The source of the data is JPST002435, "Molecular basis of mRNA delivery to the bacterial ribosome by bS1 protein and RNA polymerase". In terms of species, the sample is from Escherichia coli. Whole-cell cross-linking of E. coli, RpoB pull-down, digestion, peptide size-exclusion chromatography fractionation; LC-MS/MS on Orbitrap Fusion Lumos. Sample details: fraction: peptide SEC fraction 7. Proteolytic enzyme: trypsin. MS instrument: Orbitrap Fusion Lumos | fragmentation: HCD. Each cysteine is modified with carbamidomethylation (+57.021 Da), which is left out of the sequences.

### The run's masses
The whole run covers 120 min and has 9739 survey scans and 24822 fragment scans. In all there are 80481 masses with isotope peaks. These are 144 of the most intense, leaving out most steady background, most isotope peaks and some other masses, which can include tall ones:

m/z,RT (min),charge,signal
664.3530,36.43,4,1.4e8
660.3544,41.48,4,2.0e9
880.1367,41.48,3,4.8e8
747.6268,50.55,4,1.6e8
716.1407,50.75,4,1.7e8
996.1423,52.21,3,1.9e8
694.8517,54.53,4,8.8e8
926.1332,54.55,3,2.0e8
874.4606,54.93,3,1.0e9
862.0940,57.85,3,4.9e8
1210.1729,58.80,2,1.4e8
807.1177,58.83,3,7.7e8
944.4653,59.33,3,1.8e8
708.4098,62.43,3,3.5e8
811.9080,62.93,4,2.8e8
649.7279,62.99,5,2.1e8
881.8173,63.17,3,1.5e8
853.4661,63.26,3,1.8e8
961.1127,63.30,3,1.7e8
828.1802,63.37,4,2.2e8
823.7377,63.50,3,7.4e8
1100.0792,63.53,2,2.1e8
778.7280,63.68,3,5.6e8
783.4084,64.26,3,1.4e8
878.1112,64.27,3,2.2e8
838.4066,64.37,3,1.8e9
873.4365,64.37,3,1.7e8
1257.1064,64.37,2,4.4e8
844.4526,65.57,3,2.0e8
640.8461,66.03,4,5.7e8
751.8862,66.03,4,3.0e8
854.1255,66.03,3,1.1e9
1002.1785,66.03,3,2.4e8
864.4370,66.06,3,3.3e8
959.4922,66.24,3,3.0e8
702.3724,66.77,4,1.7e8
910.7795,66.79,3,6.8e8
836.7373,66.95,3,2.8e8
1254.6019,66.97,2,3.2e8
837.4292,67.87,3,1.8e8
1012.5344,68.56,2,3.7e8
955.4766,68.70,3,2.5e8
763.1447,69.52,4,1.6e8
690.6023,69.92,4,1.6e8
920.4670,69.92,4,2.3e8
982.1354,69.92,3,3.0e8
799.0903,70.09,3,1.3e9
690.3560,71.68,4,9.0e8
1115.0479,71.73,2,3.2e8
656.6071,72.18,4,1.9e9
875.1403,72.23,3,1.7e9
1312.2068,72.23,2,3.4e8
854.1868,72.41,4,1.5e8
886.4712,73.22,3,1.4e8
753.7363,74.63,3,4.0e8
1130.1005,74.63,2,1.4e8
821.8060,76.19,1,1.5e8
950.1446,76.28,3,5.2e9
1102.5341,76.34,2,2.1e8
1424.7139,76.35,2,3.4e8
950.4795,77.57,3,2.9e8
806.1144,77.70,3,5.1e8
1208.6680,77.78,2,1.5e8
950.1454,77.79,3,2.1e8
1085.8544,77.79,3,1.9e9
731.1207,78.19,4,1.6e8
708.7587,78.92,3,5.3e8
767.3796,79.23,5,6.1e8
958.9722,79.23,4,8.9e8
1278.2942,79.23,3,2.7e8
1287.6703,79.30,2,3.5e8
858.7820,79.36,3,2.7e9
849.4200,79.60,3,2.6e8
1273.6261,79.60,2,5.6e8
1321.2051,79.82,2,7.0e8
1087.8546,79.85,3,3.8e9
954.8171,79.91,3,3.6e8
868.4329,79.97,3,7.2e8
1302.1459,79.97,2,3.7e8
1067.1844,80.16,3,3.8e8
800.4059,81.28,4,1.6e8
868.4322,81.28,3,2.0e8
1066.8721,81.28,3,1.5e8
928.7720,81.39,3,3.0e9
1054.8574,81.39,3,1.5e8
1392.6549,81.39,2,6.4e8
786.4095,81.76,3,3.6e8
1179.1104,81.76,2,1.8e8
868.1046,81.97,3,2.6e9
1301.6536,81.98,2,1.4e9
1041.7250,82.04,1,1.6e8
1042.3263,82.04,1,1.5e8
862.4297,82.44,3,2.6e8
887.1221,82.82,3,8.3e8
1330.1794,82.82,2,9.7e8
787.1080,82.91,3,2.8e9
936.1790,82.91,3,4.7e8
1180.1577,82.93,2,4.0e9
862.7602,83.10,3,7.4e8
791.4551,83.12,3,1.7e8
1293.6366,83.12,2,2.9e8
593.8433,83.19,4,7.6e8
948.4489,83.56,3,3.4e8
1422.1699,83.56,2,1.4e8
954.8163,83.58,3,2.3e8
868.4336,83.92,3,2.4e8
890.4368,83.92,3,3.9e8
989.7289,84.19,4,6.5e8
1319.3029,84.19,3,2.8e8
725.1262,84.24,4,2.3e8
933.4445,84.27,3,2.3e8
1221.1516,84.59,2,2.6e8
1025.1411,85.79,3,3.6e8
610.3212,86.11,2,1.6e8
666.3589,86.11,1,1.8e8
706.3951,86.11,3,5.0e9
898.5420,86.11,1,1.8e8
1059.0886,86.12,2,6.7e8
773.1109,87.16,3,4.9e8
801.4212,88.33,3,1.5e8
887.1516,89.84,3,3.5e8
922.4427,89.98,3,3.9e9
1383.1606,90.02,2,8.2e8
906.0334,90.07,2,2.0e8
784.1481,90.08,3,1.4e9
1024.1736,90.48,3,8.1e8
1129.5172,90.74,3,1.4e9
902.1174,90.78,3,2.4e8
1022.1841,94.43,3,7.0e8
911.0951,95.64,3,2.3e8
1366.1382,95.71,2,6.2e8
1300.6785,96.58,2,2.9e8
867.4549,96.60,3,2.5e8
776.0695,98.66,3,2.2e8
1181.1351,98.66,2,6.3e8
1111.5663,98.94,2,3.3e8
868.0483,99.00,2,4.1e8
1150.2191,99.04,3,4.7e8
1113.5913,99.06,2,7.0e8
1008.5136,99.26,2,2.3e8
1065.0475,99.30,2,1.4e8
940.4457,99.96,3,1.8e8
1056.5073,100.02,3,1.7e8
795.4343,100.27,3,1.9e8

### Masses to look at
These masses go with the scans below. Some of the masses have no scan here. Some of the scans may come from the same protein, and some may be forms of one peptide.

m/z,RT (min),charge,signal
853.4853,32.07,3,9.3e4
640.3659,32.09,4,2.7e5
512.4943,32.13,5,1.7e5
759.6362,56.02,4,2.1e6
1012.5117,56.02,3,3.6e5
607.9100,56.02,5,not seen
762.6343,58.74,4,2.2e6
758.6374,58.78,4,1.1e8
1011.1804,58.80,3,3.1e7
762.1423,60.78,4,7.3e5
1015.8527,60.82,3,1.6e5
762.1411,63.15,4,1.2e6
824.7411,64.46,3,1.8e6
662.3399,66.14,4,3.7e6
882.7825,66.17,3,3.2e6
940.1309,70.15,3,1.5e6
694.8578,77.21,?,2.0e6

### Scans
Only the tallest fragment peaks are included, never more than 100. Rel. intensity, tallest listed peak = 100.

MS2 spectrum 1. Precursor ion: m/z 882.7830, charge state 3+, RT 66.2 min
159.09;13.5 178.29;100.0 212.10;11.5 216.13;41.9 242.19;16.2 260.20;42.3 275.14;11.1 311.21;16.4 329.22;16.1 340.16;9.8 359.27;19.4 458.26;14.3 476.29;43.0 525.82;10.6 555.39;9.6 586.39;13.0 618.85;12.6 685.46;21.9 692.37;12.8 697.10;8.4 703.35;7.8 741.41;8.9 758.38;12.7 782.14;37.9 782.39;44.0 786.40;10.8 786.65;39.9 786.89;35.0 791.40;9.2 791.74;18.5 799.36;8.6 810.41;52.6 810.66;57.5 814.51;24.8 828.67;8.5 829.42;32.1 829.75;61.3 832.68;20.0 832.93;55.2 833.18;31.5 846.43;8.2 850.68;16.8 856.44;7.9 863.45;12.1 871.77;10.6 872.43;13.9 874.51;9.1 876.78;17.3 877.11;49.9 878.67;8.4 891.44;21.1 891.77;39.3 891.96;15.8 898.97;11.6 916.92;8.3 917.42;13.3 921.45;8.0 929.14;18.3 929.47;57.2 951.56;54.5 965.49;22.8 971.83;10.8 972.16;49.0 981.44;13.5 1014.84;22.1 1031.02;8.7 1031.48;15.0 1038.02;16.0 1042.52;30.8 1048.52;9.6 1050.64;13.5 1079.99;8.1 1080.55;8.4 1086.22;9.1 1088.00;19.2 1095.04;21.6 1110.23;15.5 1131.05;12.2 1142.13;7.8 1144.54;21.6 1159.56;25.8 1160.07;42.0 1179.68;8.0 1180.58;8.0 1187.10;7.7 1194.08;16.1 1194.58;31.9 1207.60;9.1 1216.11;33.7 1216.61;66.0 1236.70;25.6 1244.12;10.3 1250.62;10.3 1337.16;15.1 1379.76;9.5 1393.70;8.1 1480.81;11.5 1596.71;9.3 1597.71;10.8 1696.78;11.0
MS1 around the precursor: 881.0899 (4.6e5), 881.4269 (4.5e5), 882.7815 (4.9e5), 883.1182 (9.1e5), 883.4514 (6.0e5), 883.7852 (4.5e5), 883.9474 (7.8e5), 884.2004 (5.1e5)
Proposed sequence: SKLENMFANMTE[Methyl]GEVHEVNIVLK
Posterior probability: 90%
Source protein: Translation initiation factor IF-2 (infB, P0A706)
Peak assignments: 216.13 b2, 242.19 y2-H2O, 260.20 y2, 311.21 b3-H2O, 329.22 b3, 359.27 y3, 458.26 b4, 476.29 y8^2, 525.82 y9^2, 586.39 y5, 618.85 y11^2, 685.46 y6, 703.35 b6, 814.51 y7, 863.45 y15^2, 876.78 prec-H2O^3, 877.11 prec-NH3^3, 898.97 y16^2, 916.92 b16^2, 917.42 b16^2 iso1, 921.45 b8, 951.56 y8, 981.44 b17^2, 1038.02 y18^2, 1050.64 y9, 1088.00 b19^2, 1095.04 y19^2, 1144.54 b20^2, 1159.56 y20^2, 1160.07 y20^2 iso1, 1179.68 y10, 1194.08 b21^2, 1194.58 b21^2 iso1, 1207.60 y21-NH3^2, 1216.11 y21^2, 1216.61 y21^2 iso1, 1236.70 y11, 1250.62 b22^2, 1379.76 y12, 1480.81 y13, 1596.71 b14, 1597.71 b14 iso1

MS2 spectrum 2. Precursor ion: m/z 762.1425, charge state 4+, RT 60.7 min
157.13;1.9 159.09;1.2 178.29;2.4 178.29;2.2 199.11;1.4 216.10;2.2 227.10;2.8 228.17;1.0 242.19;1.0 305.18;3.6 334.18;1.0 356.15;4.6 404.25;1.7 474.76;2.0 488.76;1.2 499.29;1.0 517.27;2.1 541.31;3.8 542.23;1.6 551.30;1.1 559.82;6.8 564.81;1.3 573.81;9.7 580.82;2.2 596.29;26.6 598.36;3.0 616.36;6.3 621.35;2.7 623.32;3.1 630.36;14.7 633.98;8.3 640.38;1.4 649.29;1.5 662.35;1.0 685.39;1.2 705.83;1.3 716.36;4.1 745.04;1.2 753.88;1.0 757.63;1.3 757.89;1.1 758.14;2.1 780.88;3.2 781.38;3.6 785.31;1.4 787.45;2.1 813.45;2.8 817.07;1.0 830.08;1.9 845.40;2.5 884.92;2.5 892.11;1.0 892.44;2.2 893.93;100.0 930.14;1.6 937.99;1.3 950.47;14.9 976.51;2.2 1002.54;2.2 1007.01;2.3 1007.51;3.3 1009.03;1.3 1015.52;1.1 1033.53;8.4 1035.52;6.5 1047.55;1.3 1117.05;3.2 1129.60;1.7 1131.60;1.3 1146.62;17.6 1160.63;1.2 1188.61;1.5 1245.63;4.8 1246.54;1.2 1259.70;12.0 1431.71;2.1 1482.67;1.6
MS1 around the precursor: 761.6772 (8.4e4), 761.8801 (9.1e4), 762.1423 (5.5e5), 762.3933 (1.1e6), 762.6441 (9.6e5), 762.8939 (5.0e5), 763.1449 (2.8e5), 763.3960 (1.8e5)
Proposed sequence: VKNE[Methyl]LSQYGILPEEWGGESQFVHVSAK
Posterior probability: 75%
Next best: VK[Methyl]NELSQYGILPEEWGGESQFVHVSAK (prob. 10%)
The fragments leave the site open.
Source protein: Translation initiation factor IF-2 (infB, P0A706)
Peak assignments (top candidate): 159.09 immonium W, 199.11 PE-CO internal, 216.10 SQ internal, 227.10 PE internal, 228.17 b2, 305.18 y3, 334.18 YGI internal, 356.15 PEE internal, 404.25 y4, 488.76 b8^2, 499.29 KNE[Methyl]L internal, 517.27 b9^2, 541.31 y5, 542.23 PEEW internal, 564.81 b10-H2O^2, 573.81 b10^2, 596.29 y16^3, 598.36 b5, 621.35 b11-H2O^2, 623.32 y12^2, 630.36 b11^2, 633.98 y17^3, 640.38 y6, 685.39 b6, 716.36 y13^2, 745.04 y20^3, 757.89 prec-NH3^4, 758.14 prec-NH3^4 iso1, 780.88 y14^2, 781.38 y14^2 iso1, 787.45 y7, 813.45 b7, 845.40 y15^2, 884.92 y16-H2O^2, 893.93 y16^2, 950.47 y17^2, 976.51 b8, 1002.54 y9, 1007.01 y18^2, 1007.51 y18^2 iso1, 1015.52 b9-H2O, 1033.53 b9, 1035.52 y19^2, 1117.05 y20^2, 1129.60 b10-NH3, 1146.62 b10, 1188.61 y11, 1245.63 y12, 1259.70 b11, 1431.71 y13

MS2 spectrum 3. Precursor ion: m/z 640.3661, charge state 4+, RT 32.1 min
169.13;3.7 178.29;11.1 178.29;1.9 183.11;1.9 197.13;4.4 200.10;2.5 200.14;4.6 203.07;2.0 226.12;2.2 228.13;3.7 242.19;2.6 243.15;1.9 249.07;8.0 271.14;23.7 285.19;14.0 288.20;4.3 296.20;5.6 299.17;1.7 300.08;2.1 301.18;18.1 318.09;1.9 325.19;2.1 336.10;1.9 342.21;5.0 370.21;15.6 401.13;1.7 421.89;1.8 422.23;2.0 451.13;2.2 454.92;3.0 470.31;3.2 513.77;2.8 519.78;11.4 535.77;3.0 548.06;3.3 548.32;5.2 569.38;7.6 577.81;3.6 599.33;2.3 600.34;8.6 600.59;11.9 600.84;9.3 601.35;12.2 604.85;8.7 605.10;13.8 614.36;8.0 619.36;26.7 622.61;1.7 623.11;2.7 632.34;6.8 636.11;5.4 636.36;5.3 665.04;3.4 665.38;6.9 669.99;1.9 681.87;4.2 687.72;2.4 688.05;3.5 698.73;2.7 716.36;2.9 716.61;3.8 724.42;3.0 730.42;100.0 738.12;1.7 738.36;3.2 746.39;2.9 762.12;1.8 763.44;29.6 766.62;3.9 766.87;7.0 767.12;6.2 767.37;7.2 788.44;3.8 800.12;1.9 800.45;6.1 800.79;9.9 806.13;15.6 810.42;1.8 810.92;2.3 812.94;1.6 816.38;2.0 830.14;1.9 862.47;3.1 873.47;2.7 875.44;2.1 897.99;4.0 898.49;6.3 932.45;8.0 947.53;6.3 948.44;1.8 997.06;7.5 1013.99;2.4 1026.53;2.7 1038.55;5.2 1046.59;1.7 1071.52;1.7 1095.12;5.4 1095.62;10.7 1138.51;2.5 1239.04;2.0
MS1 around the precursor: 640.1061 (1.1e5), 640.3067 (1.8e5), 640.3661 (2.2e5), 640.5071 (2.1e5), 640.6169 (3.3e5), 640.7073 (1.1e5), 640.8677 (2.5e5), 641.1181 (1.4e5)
Proposed sequence: AAQVPVVVAVNKIDKPEADPDRVK
Posterior probability: 99%
Source protein: Translation initiation factor IF-2 (infB, P0A706)
Peak assignments: 243.15 a3, 271.14 b3, 296.20 VPV internal, 299.17 y5-NH3^2, 325.19 QVP internal, 342.21 a4, 370.21 b4, 513.77 y9^2, 548.32 b6-H2O, 577.81 y10^2, 604.85 y22^4, 605.10 y22^4 iso1, 614.36 y5, 622.61 y23^4, 636.11 prec-NH3^4, 636.36 prec-NH3^4 iso1, 665.04 y18^3, 665.38 y18^3 iso1, 730.42 y20^3, 763.44 y21^3, 806.13 y22^3, 812.94 y14^2, 862.47 y15^2, 897.99 y16^2, 898.49 y16^2 iso1, 947.53 y17^2, 997.06 y18^2, 1026.53 y9, 1046.59 y19^2, 1095.12 y20^2, 1095.62 y20^2 iso1

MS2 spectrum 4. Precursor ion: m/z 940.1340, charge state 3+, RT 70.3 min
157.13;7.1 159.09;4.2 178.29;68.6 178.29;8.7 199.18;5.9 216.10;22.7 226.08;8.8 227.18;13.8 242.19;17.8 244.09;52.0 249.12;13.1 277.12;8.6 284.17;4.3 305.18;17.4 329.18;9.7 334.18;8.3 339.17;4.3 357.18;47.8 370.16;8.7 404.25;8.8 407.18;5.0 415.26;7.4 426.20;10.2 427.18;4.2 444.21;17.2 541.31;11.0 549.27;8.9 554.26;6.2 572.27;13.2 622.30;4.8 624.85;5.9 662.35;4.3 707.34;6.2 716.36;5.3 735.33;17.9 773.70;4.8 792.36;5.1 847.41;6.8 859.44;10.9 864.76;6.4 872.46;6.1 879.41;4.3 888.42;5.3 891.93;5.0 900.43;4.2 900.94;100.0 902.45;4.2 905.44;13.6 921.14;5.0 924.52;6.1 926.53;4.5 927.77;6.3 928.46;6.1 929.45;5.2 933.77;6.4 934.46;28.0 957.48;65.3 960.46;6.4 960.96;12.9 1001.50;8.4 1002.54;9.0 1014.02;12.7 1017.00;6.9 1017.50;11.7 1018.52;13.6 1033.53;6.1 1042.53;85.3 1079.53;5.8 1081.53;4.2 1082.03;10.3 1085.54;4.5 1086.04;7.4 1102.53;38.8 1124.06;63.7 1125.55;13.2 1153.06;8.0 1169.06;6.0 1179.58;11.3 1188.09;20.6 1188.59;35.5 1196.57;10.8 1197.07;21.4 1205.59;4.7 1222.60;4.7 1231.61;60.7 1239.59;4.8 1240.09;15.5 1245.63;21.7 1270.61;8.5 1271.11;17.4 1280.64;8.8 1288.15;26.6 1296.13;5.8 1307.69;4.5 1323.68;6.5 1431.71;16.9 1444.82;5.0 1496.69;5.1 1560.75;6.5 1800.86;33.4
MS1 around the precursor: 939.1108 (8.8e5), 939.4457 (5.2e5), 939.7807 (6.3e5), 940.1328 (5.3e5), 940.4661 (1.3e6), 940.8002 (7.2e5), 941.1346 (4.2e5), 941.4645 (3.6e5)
Proposed sequence: NELSQYGILPE[Methyl]EWGGESQFVHVSAK
Posterior probability: 75%
Next best: NELSQYGILPEE[Methyl]WGGESQFVHVSAK (prob. 10%)
The fragments leave the site open.
Source protein: Translation initiation factor IF-2 (infB, P0A706)
Peak assignments (top candidate): 159.09 immonium W, 199.18 IL-CO internal, 216.10 a2, 226.08 b2-H2O, 227.18 IL internal, 244.09 b2, 305.18 y3, 329.18 a3, 334.18 YGI internal, 339.17 b3-H2O, 357.18 b3, 370.16 PE[Methyl]E internal, 404.25 y4, 426.20 b4-H2O, 427.18 b4-NH3, 444.21 b4, 541.31 y5, 554.26 b5-H2O, 572.27 b5, 707.34 a6, 716.36 y13^2, 735.33 b6, 792.36 b7, 888.42 b8-NH3, 891.93 y16-H2O^2, 900.94 y16^2, 905.44 b8, 934.46 prec-NH3^3, 957.48 y17^2, 1001.50 b9-NH3, 1002.54 y9, 1014.02 y18^2, 1018.52 b9, 1033.53 y19-H2O^2, 1042.53 y19^2, 1124.06 y20^2, 1179.58 y21-NH3^2, 1188.09 y21^2, 1188.59 y11, 1222.60 y22-H2O^2, 1231.61 y22^2, 1245.63 y12, 1288.15 y23^2, 1431.71 y13, 1560.75 y14, 1800.86 y16

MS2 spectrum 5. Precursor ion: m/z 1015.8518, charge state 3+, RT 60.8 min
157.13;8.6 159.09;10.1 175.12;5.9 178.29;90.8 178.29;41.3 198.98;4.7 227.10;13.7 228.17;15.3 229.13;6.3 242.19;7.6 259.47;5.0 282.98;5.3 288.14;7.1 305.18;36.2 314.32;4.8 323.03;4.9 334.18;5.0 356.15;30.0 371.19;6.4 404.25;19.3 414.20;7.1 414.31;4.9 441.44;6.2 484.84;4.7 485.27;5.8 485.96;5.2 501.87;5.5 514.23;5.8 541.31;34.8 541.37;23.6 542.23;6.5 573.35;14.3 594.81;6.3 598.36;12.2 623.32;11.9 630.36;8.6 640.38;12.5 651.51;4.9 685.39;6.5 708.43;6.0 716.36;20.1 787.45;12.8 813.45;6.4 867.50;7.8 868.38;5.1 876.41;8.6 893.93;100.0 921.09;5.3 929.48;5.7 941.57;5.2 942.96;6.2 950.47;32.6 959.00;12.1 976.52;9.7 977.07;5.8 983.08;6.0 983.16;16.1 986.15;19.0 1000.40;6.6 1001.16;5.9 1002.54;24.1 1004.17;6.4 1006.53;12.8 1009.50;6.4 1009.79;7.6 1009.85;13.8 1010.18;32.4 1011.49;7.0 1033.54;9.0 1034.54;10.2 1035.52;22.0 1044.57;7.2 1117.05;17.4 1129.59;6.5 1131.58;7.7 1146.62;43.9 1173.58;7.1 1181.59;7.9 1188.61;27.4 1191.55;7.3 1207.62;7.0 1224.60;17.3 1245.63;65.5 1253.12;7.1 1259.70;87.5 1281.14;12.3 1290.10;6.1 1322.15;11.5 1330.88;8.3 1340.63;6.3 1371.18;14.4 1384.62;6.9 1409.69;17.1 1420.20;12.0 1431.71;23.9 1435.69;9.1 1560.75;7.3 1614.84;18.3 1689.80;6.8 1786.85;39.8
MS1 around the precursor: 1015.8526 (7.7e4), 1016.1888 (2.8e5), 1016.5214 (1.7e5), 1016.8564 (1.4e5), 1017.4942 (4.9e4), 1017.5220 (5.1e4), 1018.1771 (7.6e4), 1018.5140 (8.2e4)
Proposed sequence: VKNE[Methyl]LSQYGILPEEWGGESQFVHVSAK
Posterior probability: 85%
Source protein: Translation initiation factor IF-2 (infB, P0A706)
Peak assignments: 159.09 immonium W, 227.10 PE internal, 228.17 b2, 305.18 y3, 334.18 YGI internal, 356.15 PEE internal, 371.19 NE[Methyl]L internal, 404.25 y4, 485.27 b4, 541.31 y5, 542.23 PEEW internal, 594.81 y11^2, 598.36 b5, 623.32 y12^2, 630.36 b11^2, 640.38 y6, 685.39 b6, 716.36 y13^2, 787.45 y7, 813.45 b7, 893.93 y16^2, 929.48 b16^2, 950.47 y17^2, 976.52 b8, 1002.54 y9, 1009.85 prec-H2O^3, 1010.18 prec-NH3^3, 1033.54 b9, 1034.54 b9 iso1, 1035.52 y19^2, 1117.05 y20^2, 1129.59 b10-NH3, 1131.58 y10, 1146.62 b10, 1188.61 y11, 1224.60 y22^2, 1245.63 y12, 1253.12 b22^2, 1259.70 b11, 1281.14 y23^2, 1371.18 b24^2, 1409.69 y25^2, 1431.71 y13, 1560.75 y14, 1614.84 b14, 1689.80 y15, 1786.85 y16

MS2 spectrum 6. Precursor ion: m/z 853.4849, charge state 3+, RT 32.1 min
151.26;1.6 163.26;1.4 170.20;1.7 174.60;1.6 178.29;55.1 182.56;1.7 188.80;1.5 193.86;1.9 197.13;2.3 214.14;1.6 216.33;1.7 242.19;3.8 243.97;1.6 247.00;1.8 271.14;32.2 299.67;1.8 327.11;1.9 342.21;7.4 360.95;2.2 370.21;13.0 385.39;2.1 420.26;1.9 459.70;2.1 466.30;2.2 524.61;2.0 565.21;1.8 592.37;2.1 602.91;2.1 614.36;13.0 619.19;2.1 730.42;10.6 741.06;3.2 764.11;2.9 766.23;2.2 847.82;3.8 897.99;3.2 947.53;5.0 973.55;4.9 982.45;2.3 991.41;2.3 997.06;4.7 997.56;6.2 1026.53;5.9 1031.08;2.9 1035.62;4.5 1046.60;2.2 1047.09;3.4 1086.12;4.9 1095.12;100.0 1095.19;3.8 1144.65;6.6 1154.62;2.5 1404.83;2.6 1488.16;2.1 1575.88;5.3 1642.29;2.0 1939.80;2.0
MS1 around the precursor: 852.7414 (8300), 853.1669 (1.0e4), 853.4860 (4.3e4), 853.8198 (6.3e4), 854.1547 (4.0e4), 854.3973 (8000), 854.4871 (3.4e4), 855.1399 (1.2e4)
The same neutral mass as scan 3, in a different charge state and at about the same time. Recurring here: that scan's b4, y5, y9, y16^2, y17^2, y18^2, y19^2 and y20^2.
Proposed sequence: AAQVPVVVAVNKIDKPEADPDRVK
Posterior probability: 90%
Source protein: Translation initiation factor IF-2 (infB, P0A706)
Peak assignments: 197.13 VP internal, 242.19 KI internal, 271.14 b3, 342.21 a4, 370.21 b4, 466.30 PVVVA internal, 614.36 y5, 897.99 y16^2, 947.53 y17^2, 997.06 y18^2, 997.56 y18^2 iso1, 1026.53 y9, 1046.60 y19^2, 1047.09 y19^2 iso1, 1086.12 y20-H2O^2, 1095.12 y20^2, 1144.65 y21^2, 1154.62 y10, 1404.83 b14

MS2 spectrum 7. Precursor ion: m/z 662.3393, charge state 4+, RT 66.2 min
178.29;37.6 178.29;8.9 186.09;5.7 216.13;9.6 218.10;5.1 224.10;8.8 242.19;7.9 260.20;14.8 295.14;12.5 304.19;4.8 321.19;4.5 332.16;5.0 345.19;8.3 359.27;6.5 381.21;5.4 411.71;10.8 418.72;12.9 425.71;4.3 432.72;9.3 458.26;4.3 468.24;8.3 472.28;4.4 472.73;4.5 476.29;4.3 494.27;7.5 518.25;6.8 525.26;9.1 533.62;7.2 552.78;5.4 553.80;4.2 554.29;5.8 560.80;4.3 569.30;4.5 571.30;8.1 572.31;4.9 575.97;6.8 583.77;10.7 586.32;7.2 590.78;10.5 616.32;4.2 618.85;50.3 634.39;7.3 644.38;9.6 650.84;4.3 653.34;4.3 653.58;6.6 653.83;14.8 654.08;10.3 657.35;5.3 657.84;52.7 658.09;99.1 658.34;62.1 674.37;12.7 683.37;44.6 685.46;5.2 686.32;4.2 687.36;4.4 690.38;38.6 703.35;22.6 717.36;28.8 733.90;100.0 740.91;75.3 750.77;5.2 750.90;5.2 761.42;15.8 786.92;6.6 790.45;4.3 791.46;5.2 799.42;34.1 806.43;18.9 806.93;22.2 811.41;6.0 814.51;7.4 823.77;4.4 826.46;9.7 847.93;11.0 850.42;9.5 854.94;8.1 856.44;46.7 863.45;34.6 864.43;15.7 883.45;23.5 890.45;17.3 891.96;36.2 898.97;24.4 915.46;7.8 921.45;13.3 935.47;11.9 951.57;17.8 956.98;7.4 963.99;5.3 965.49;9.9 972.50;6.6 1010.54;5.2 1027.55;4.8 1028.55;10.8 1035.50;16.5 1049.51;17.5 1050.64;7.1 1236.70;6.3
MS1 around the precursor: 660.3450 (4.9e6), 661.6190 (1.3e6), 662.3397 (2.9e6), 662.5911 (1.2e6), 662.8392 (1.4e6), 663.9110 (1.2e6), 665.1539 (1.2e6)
Proposed sequence: SKLENMFANMTE[Methyl]GEVHEVNIVLK
Posterior probability: 45%
Next best: SKLE[Methyl]NMFANMTEGEVHEVNIVLK (prob. 35%)
The fragments leave the site open.
Source protein: Translation initiation factor IF-2 (infB, P0A706), if the peptide is right
Peak assignments (top candidate): 186.09 AN internal, 216.13 b2, 242.19 y2-H2O, 260.20 y2, 359.27 y3, 425.71 b7^2, 458.26 b4, 476.29 y8^2, 494.27 y13^3, 518.25 b9^2, 554.29 b5-H2O, 572.31 b5, 575.97 y15^3, 583.77 b10^2, 618.85 y11^2, 657.84 prec-H2O^4, 658.09 prec-NH3^4, 658.34 prec-NH3^4 iso1, 685.46 y6, 686.32 b6-NH3, 690.38 y12^2, 703.35 b6, 740.91 y13^2, 806.43 y14^2, 806.93 y14^2 iso1, 814.51 y7, 850.42 b7, 854.94 y15-NH3^2, 863.45 y15^2, 890.45 y16-NH3^2, 898.97 y16^2, 921.45 b8, 951.57 y8, 963.99 y17-NH3^2, 972.50 y17^2, 1035.50 b9, 1050.64 y9, 1236.70 y11

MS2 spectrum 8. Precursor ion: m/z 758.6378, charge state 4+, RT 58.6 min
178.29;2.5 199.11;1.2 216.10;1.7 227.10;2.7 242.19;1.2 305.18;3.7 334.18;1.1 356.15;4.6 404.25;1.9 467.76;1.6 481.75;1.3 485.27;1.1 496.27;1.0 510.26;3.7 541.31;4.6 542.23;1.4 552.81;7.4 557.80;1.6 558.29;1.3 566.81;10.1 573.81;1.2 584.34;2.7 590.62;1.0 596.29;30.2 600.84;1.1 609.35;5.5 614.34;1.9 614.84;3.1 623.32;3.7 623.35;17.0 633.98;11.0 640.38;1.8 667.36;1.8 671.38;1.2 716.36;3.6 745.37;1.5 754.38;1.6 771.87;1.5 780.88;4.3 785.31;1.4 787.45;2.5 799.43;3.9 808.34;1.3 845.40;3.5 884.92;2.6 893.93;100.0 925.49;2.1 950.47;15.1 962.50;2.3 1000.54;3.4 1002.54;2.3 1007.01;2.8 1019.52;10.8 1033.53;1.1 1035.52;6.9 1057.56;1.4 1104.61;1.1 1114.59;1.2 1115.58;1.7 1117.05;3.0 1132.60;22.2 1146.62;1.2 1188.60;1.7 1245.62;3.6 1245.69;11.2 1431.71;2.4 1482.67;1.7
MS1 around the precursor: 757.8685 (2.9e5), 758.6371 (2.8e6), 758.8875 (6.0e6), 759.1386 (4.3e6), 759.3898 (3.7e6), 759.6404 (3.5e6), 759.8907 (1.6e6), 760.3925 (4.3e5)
Relative to scan 5, the neutral mass is about 14.01 Da lighter. Shared peaks include scan 5's y12, y12^2, y13, y13^2, y16^2, y17^2, y19^2 and y20^2. Shifted by that mass: scan 5's b5 to 584.34, b6 to 671.38, b7 to 799.43, b8 to 962.50, b9 to 1019.52.
Proposed sequence: VKNELSQYGILPEEWGGESQFVHVSAK
Posterior probability: 99%
Source protein: Translation initiation factor IF-2 (infB, P0A706)
Peak assignments: 199.11 PE-CO internal, 216.10 SQ internal, 227.10 PE internal, 305.18 y3, 334.18 YGI internal, 356.15 PEE internal, 404.25 y4, 481.75 b8^2, 485.27 KNEL internal, 510.26 b9^2, 541.31 y5, 542.23 PEEW internal, 557.80 b10-H2O^2, 558.29 b10-NH3^2, 566.81 b10^2, 584.34 b5, 596.29 y16^3, 614.34 b11-H2O^2, 614.84 b11-NH3^2, 623.32 y12^2, 623.35 b11^2, 633.98 y17^3, 640.38 y6, 671.38 b6, 716.36 y13^2, 754.38 prec-NH3^4, 771.87 y14-H2O^2, 780.88 y14^2, 787.45 y7, 799.43 b7, 845.40 y15^2, 884.92 y16-H2O^2, 893.93 y16^2, 950.47 y17^2, 962.50 b8, 1002.54 y9, 1007.01 y18^2, 1019.52 b9, 1035.52 y19^2, 1104.61 a10, 1114.59 b10-H2O, 1115.58 b10-NH3, 1117.05 y20^2, 1132.60 b10, 1188.60 y11, 1245.62 y12, 1245.69 b11, 1431.71 y13

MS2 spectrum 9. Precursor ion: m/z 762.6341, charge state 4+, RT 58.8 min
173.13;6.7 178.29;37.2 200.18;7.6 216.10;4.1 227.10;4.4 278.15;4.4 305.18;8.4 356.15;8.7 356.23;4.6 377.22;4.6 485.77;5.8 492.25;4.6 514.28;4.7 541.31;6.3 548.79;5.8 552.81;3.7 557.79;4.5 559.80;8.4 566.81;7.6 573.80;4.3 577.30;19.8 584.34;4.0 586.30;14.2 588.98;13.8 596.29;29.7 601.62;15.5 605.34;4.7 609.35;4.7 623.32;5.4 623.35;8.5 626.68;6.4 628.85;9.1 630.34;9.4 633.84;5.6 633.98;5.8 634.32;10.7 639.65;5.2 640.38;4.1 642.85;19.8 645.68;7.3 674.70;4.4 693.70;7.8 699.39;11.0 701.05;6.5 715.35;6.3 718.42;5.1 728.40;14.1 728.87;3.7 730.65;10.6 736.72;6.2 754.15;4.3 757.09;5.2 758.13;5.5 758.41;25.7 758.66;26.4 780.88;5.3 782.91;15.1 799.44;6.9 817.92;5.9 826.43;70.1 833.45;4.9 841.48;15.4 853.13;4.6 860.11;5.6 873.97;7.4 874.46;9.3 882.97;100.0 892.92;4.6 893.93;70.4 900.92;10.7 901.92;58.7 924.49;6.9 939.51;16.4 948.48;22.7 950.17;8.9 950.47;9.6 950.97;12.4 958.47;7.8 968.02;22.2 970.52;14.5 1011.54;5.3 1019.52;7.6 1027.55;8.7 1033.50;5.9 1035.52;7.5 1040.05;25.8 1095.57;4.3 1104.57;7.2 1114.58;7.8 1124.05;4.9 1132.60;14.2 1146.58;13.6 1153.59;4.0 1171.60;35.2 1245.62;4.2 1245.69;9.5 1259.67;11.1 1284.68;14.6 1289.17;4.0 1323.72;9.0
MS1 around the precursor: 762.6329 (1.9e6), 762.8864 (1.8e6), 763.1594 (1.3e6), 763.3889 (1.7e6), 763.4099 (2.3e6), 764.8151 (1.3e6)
Proposed sequence: VKNELSQYGILP[Oxidation]EEWGGESQFVHVSAK
Posterior probability: 20%
Next best: VKNELSQYGILPEEW[Oxidation]GGESQFVHVSAK (prob. 20%)
The fragments leave the site open.
Source protein: Translation initiation factor IF-2 (infB, P0A706), if the peptide is right
Peak assignments (top candidate): 200.18 a2, 305.18 y3, 541.31 y5, 566.81 b10^2, 584.34 b5, 601.62 y16^3, 623.32 y12^2, 623.35 b11^2, 640.38 y6, 758.13 prec-H2O^4, 780.88 y14^2, 799.44 b7, 892.92 y16-H2O^2, 901.92 y16^2, 950.47 b17-NH3^2, 950.97 b17-NH3^2 iso1, 958.47 y17^2, 1019.52 b9, 1132.60 b10, 1245.62 y12, 1245.69 b11

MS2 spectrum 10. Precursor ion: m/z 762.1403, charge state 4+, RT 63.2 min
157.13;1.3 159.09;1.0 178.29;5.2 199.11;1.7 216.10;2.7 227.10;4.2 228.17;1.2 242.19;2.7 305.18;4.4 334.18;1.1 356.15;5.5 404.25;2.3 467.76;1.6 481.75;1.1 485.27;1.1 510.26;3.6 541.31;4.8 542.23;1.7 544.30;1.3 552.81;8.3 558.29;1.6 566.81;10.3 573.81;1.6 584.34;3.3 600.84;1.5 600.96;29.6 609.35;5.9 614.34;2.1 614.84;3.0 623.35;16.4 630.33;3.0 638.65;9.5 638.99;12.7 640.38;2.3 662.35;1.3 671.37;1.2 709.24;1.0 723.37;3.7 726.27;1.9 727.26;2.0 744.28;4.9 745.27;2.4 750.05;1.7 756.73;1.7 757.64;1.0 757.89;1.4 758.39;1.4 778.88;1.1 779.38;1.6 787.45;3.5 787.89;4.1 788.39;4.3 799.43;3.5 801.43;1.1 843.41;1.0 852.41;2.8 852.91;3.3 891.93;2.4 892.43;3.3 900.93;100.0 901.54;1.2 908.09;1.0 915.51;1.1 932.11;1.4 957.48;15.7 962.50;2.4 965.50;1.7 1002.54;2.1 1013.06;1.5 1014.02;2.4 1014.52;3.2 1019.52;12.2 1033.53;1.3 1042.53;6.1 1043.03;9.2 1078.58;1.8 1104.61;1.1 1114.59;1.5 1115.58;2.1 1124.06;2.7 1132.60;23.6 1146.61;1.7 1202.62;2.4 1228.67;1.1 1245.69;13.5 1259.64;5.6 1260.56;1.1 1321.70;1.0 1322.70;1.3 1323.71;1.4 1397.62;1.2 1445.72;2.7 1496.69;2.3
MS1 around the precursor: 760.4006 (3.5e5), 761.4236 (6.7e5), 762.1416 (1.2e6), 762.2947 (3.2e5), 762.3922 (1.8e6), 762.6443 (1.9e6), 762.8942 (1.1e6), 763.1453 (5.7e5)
Same neutral mass as scan 5, in a different charge state, but 2 min later. A modification may sit on another residue here, which would move the fragments between the two sites. Recurring here: scan 5's b2, y3, y4, y5, y6, y7 and y9.
Proposed sequence: VKNELSQYGILPEEWGGE[Methyl]SQFVHVSAK
Posterior probability: 85%
Source protein: Translation initiation factor IF-2 (infB, P0A706)
Peak assignments: 159.09 immonium W, 199.11 PE-CO internal, 216.10 SQ internal, 227.10 PE internal, 228.17 b2, 305.18 y3, 334.18 YGI internal, 356.15 PEE internal, 404.25 y4, 481.75 b8^2, 485.27 KNEL internal, 510.26 b9^2, 541.31 y5, 542.23 PEEW internal, 558.29 b10-NH3^2, 566.81 b10^2, 584.34 b5, 600.96 y16^3, 614.34 b11-H2O^2, 614.84 b11-NH3^2, 623.35 b11^2, 630.33 y12^2, 638.65 y17^3, 638.99 y17^3 iso1, 640.38 y6, 671.37 b6, 723.37 y13^2, 757.64 prec-H2O^4, 757.89 prec-NH3^4, 778.88 y14-H2O^2, 779.38 y14-H2O^2 iso1, 787.45 y7, 787.89 y14^2, 788.39 y14^2 iso1, 799.43 b7, 843.41 y15-H2O^2, 852.41 y15^2, 852.91 y15^2 iso1, 891.93 y16-H2O^2, 892.43 y16-NH3^2, 900.93 y16^2, 915.51 y8, 957.48 y17^2, 962.50 b8, 1002.54 y9, 1014.02 y18^2, 1014.52 y18^2 iso1, 1019.52 b9, 1033.53 y19-H2O^2, 1042.53 y19^2, 1043.03 y19^2 iso1, 1104.61 a10, 1114.59 b10-H2O, 1115.58 b10-NH3, 1124.06 y20^2, 1132.60 b10, 1202.62 y11, 1228.67 b11-NH3, 1245.69 b11, 1259.64 y12, 1445.72 y13

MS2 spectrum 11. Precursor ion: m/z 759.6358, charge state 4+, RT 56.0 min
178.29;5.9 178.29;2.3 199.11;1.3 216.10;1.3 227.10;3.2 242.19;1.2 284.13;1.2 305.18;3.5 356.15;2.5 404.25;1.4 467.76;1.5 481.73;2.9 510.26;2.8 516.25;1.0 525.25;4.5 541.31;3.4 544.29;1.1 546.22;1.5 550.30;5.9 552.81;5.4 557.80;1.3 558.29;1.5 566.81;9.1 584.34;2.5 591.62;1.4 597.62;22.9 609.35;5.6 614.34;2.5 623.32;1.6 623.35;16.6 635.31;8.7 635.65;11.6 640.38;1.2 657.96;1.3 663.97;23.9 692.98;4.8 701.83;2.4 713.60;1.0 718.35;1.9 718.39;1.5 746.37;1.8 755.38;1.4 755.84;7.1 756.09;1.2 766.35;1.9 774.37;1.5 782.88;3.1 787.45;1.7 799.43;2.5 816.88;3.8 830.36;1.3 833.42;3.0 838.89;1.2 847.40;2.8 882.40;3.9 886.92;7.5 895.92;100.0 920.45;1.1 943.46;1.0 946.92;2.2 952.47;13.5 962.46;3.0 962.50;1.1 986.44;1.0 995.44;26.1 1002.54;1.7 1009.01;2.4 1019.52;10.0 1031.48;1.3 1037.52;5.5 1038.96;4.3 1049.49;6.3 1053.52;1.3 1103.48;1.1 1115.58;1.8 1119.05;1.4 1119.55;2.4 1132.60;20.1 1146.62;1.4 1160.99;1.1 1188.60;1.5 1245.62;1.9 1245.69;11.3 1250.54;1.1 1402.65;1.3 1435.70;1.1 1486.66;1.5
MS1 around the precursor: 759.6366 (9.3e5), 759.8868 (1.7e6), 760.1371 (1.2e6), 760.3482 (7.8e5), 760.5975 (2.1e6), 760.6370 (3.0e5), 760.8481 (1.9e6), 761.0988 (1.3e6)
Against scan 8, this peptide measures about 3.99 Da heavier. The peaks in common include scan 8's y4, y5, y6, y7, y9, y11, y12 and y12^2. Shifted by that mass, divided by the ion's charge: that scan's y13 to 1435.70, y13^2 to 718.35, y14^2 to 782.88, y15^2 to 847.40, y16^2 to 895.92.
Proposed sequence: VKNELSQYGILPEEW[Trp->Kynurenin]GGESQFVHVSAK
Posterior probability: 90%
Source protein: Translation initiation factor IF-2 (infB, P0A706)
Peak assignments: 199.11 PE-CO internal, 216.10 SQ internal, 227.10 PE internal, 305.18 y3, 356.15 PEE internal, 404.25 y4, 510.26 b9^2, 541.31 y5, 546.22 PEEW[Trp->Kynurenin] internal, 557.80 b10-H2O^2, 558.29 b10-NH3^2, 566.81 b10^2, 584.34 b5, 597.62 y16^3, 614.34 b11-H2O^2, 623.32 y12^2, 623.35 b11^2, 635.31 y17^3, 635.65 y17^3 iso1, 640.38 y6, 718.35 y13^2, 746.37 y20^3, 755.38 prec-NH3^4, 782.88 y14^2, 787.45 y7, 799.43 b7, 838.89 y15-NH3^2, 847.40 y15^2, 886.92 y16-H2O^2, 895.92 y16^2, 943.46 y17-H2O^2, 952.47 y17^2, 962.50 b8, 1002.54 y9, 1009.01 y18^2, 1019.52 b9, 1037.52 y19^2, 1115.58 b10-NH3, 1119.05 y20^2, 1119.55 y20^2 iso1, 1132.60 b10, 1188.60 y11, 1245.62 y12, 1245.69 b11, 1435.70 y13

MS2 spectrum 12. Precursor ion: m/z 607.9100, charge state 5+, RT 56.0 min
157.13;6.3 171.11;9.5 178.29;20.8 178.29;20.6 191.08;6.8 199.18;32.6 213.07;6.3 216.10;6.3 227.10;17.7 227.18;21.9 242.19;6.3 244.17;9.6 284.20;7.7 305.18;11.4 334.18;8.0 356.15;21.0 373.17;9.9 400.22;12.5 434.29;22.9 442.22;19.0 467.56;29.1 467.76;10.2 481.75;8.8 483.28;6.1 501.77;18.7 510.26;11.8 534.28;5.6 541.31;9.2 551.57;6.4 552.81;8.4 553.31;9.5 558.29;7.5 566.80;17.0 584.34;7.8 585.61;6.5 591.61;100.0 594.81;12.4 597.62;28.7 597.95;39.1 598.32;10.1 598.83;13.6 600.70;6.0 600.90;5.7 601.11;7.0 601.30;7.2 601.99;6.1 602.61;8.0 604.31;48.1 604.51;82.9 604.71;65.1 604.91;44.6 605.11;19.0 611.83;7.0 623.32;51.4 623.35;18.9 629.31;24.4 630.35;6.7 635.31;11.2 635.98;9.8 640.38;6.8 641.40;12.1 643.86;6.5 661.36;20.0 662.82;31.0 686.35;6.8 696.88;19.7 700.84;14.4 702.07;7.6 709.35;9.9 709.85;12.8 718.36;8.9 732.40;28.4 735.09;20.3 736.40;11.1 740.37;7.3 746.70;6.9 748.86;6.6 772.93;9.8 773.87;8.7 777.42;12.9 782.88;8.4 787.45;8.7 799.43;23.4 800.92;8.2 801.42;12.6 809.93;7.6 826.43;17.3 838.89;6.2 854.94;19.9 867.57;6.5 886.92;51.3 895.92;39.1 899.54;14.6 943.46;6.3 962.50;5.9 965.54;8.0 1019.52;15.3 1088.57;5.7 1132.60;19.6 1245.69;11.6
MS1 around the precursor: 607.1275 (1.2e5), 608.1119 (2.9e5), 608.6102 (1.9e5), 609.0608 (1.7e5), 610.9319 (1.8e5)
The same neutral mass as scan 11, at another charge and at about the same time. Shared peaks include that scan's y6, y7, y12^2, y13^2, y14^2, y16^2, y16^3 and y17^3.
Proposed sequence: VKNELSQYGILPEEW[Trp->Kynurenin]GGESQFVHVSAK
Posterior probability: 90%
Source protein: Translation initiation factor IF-2 (infB, P0A706)
Peak assignments: 284.20 GIL internal, 305.18 y3, 334.18 YGI internal, 356.15 PEE internal, 400.22 b7^2, 481.75 b8^2, 483.28 FVHV internal, 501.77 y9^2, 510.26 b9^2, 541.31 y5, 558.29 b10-NH3^2, 566.80 b10^2, 584.34 b5, 594.81 y11^2, 597.62 y16^3, 597.95 y16^3 iso1, 604.31 prec-H2O^5, 604.51 prec-NH3^5, 604.71 prec-NH3^5 iso1, 604.91 prec-NH3^5 iso2, 605.11 prec-NH3^5 iso3, 623.32 y12^2, 623.35 b11^2, 635.31 y17^3, 640.38 y6, 709.35 y13-H2O^2, 709.85 y13-H2O^2 iso1, 718.36 y13^2, 736.40 b13^2, 773.87 y14-H2O^2, 782.88 y14^2, 787.45 y7, 799.43 b7, 800.92 b14^2, 801.42 b14^2 iso1, 838.89 y15-NH3^2, 886.92 y16-H2O^2, 895.92 y16^2, 943.46 y17-H2O^2, 962.50 b8, 1019.52 b9, 1132.60 b10, 1245.69 b11

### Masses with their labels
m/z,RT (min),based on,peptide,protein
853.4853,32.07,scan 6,AAQVPVVVAVNKIDKPEADPDRVK,infB
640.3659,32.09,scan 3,AAQVPVVVAVNKIDKPEADPDRVK,infB
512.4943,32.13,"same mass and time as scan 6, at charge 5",AAQVPVVVAVNKIDKPEADPDRVK,infB
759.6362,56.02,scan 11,VKNELSQYGILPEEW[Trp->Kynurenin]GGESQFVHVSAK,infB
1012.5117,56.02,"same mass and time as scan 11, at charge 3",VKNELSQYGILPEEW[Trp->Kynurenin]GGESQFVHVSAK,infB
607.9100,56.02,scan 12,VKNELSQYGILPEEW[Trp->Kynurenin]GGESQFVHVSAK,infB
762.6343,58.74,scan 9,VKNELSQYGILP[Oxidation]EEWGGESQFVHVSAK (only a guess),"infB, if the peptide is right"
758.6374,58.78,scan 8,VKNELSQYGILPEEWGGESQFVHVSAK,infB
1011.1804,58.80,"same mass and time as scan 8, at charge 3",VKNELSQYGILPEEWGGESQFVHVSAK,infB
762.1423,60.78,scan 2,VKNE[Methyl]LSQYGILPEEWGGESQFVHVSAK (site uncertain),infB
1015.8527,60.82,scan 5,VKNE[Methyl]LSQYGILPEEWGGESQFVHVSAK,infB
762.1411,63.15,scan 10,VKNELSQYGILPEEWGGE[Methyl]SQFVHVSAK,infB
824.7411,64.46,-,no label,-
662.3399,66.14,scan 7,SKLENMFANMTE[Methyl]GEVHEVNIVLK (only a guess),"infB, if the peptide is right"
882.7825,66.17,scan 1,SKLENMFANMTE[Methyl]GEVHEVNIVLK,infB
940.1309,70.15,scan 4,NELSQYGILPE[Methyl]EWGGESQFVHVSAK (site uncertain),infB
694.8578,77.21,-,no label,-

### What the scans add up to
- Scans 1, 2, 3, 4, 5, 6, 8, 10, 11 and 12: 4 peptides of Translation initiation factor IF-2 (infB, P0A706). These scans cover residues 488-536 and 672-694 of its 890 residues. Scans 7 and 9 may belong here too.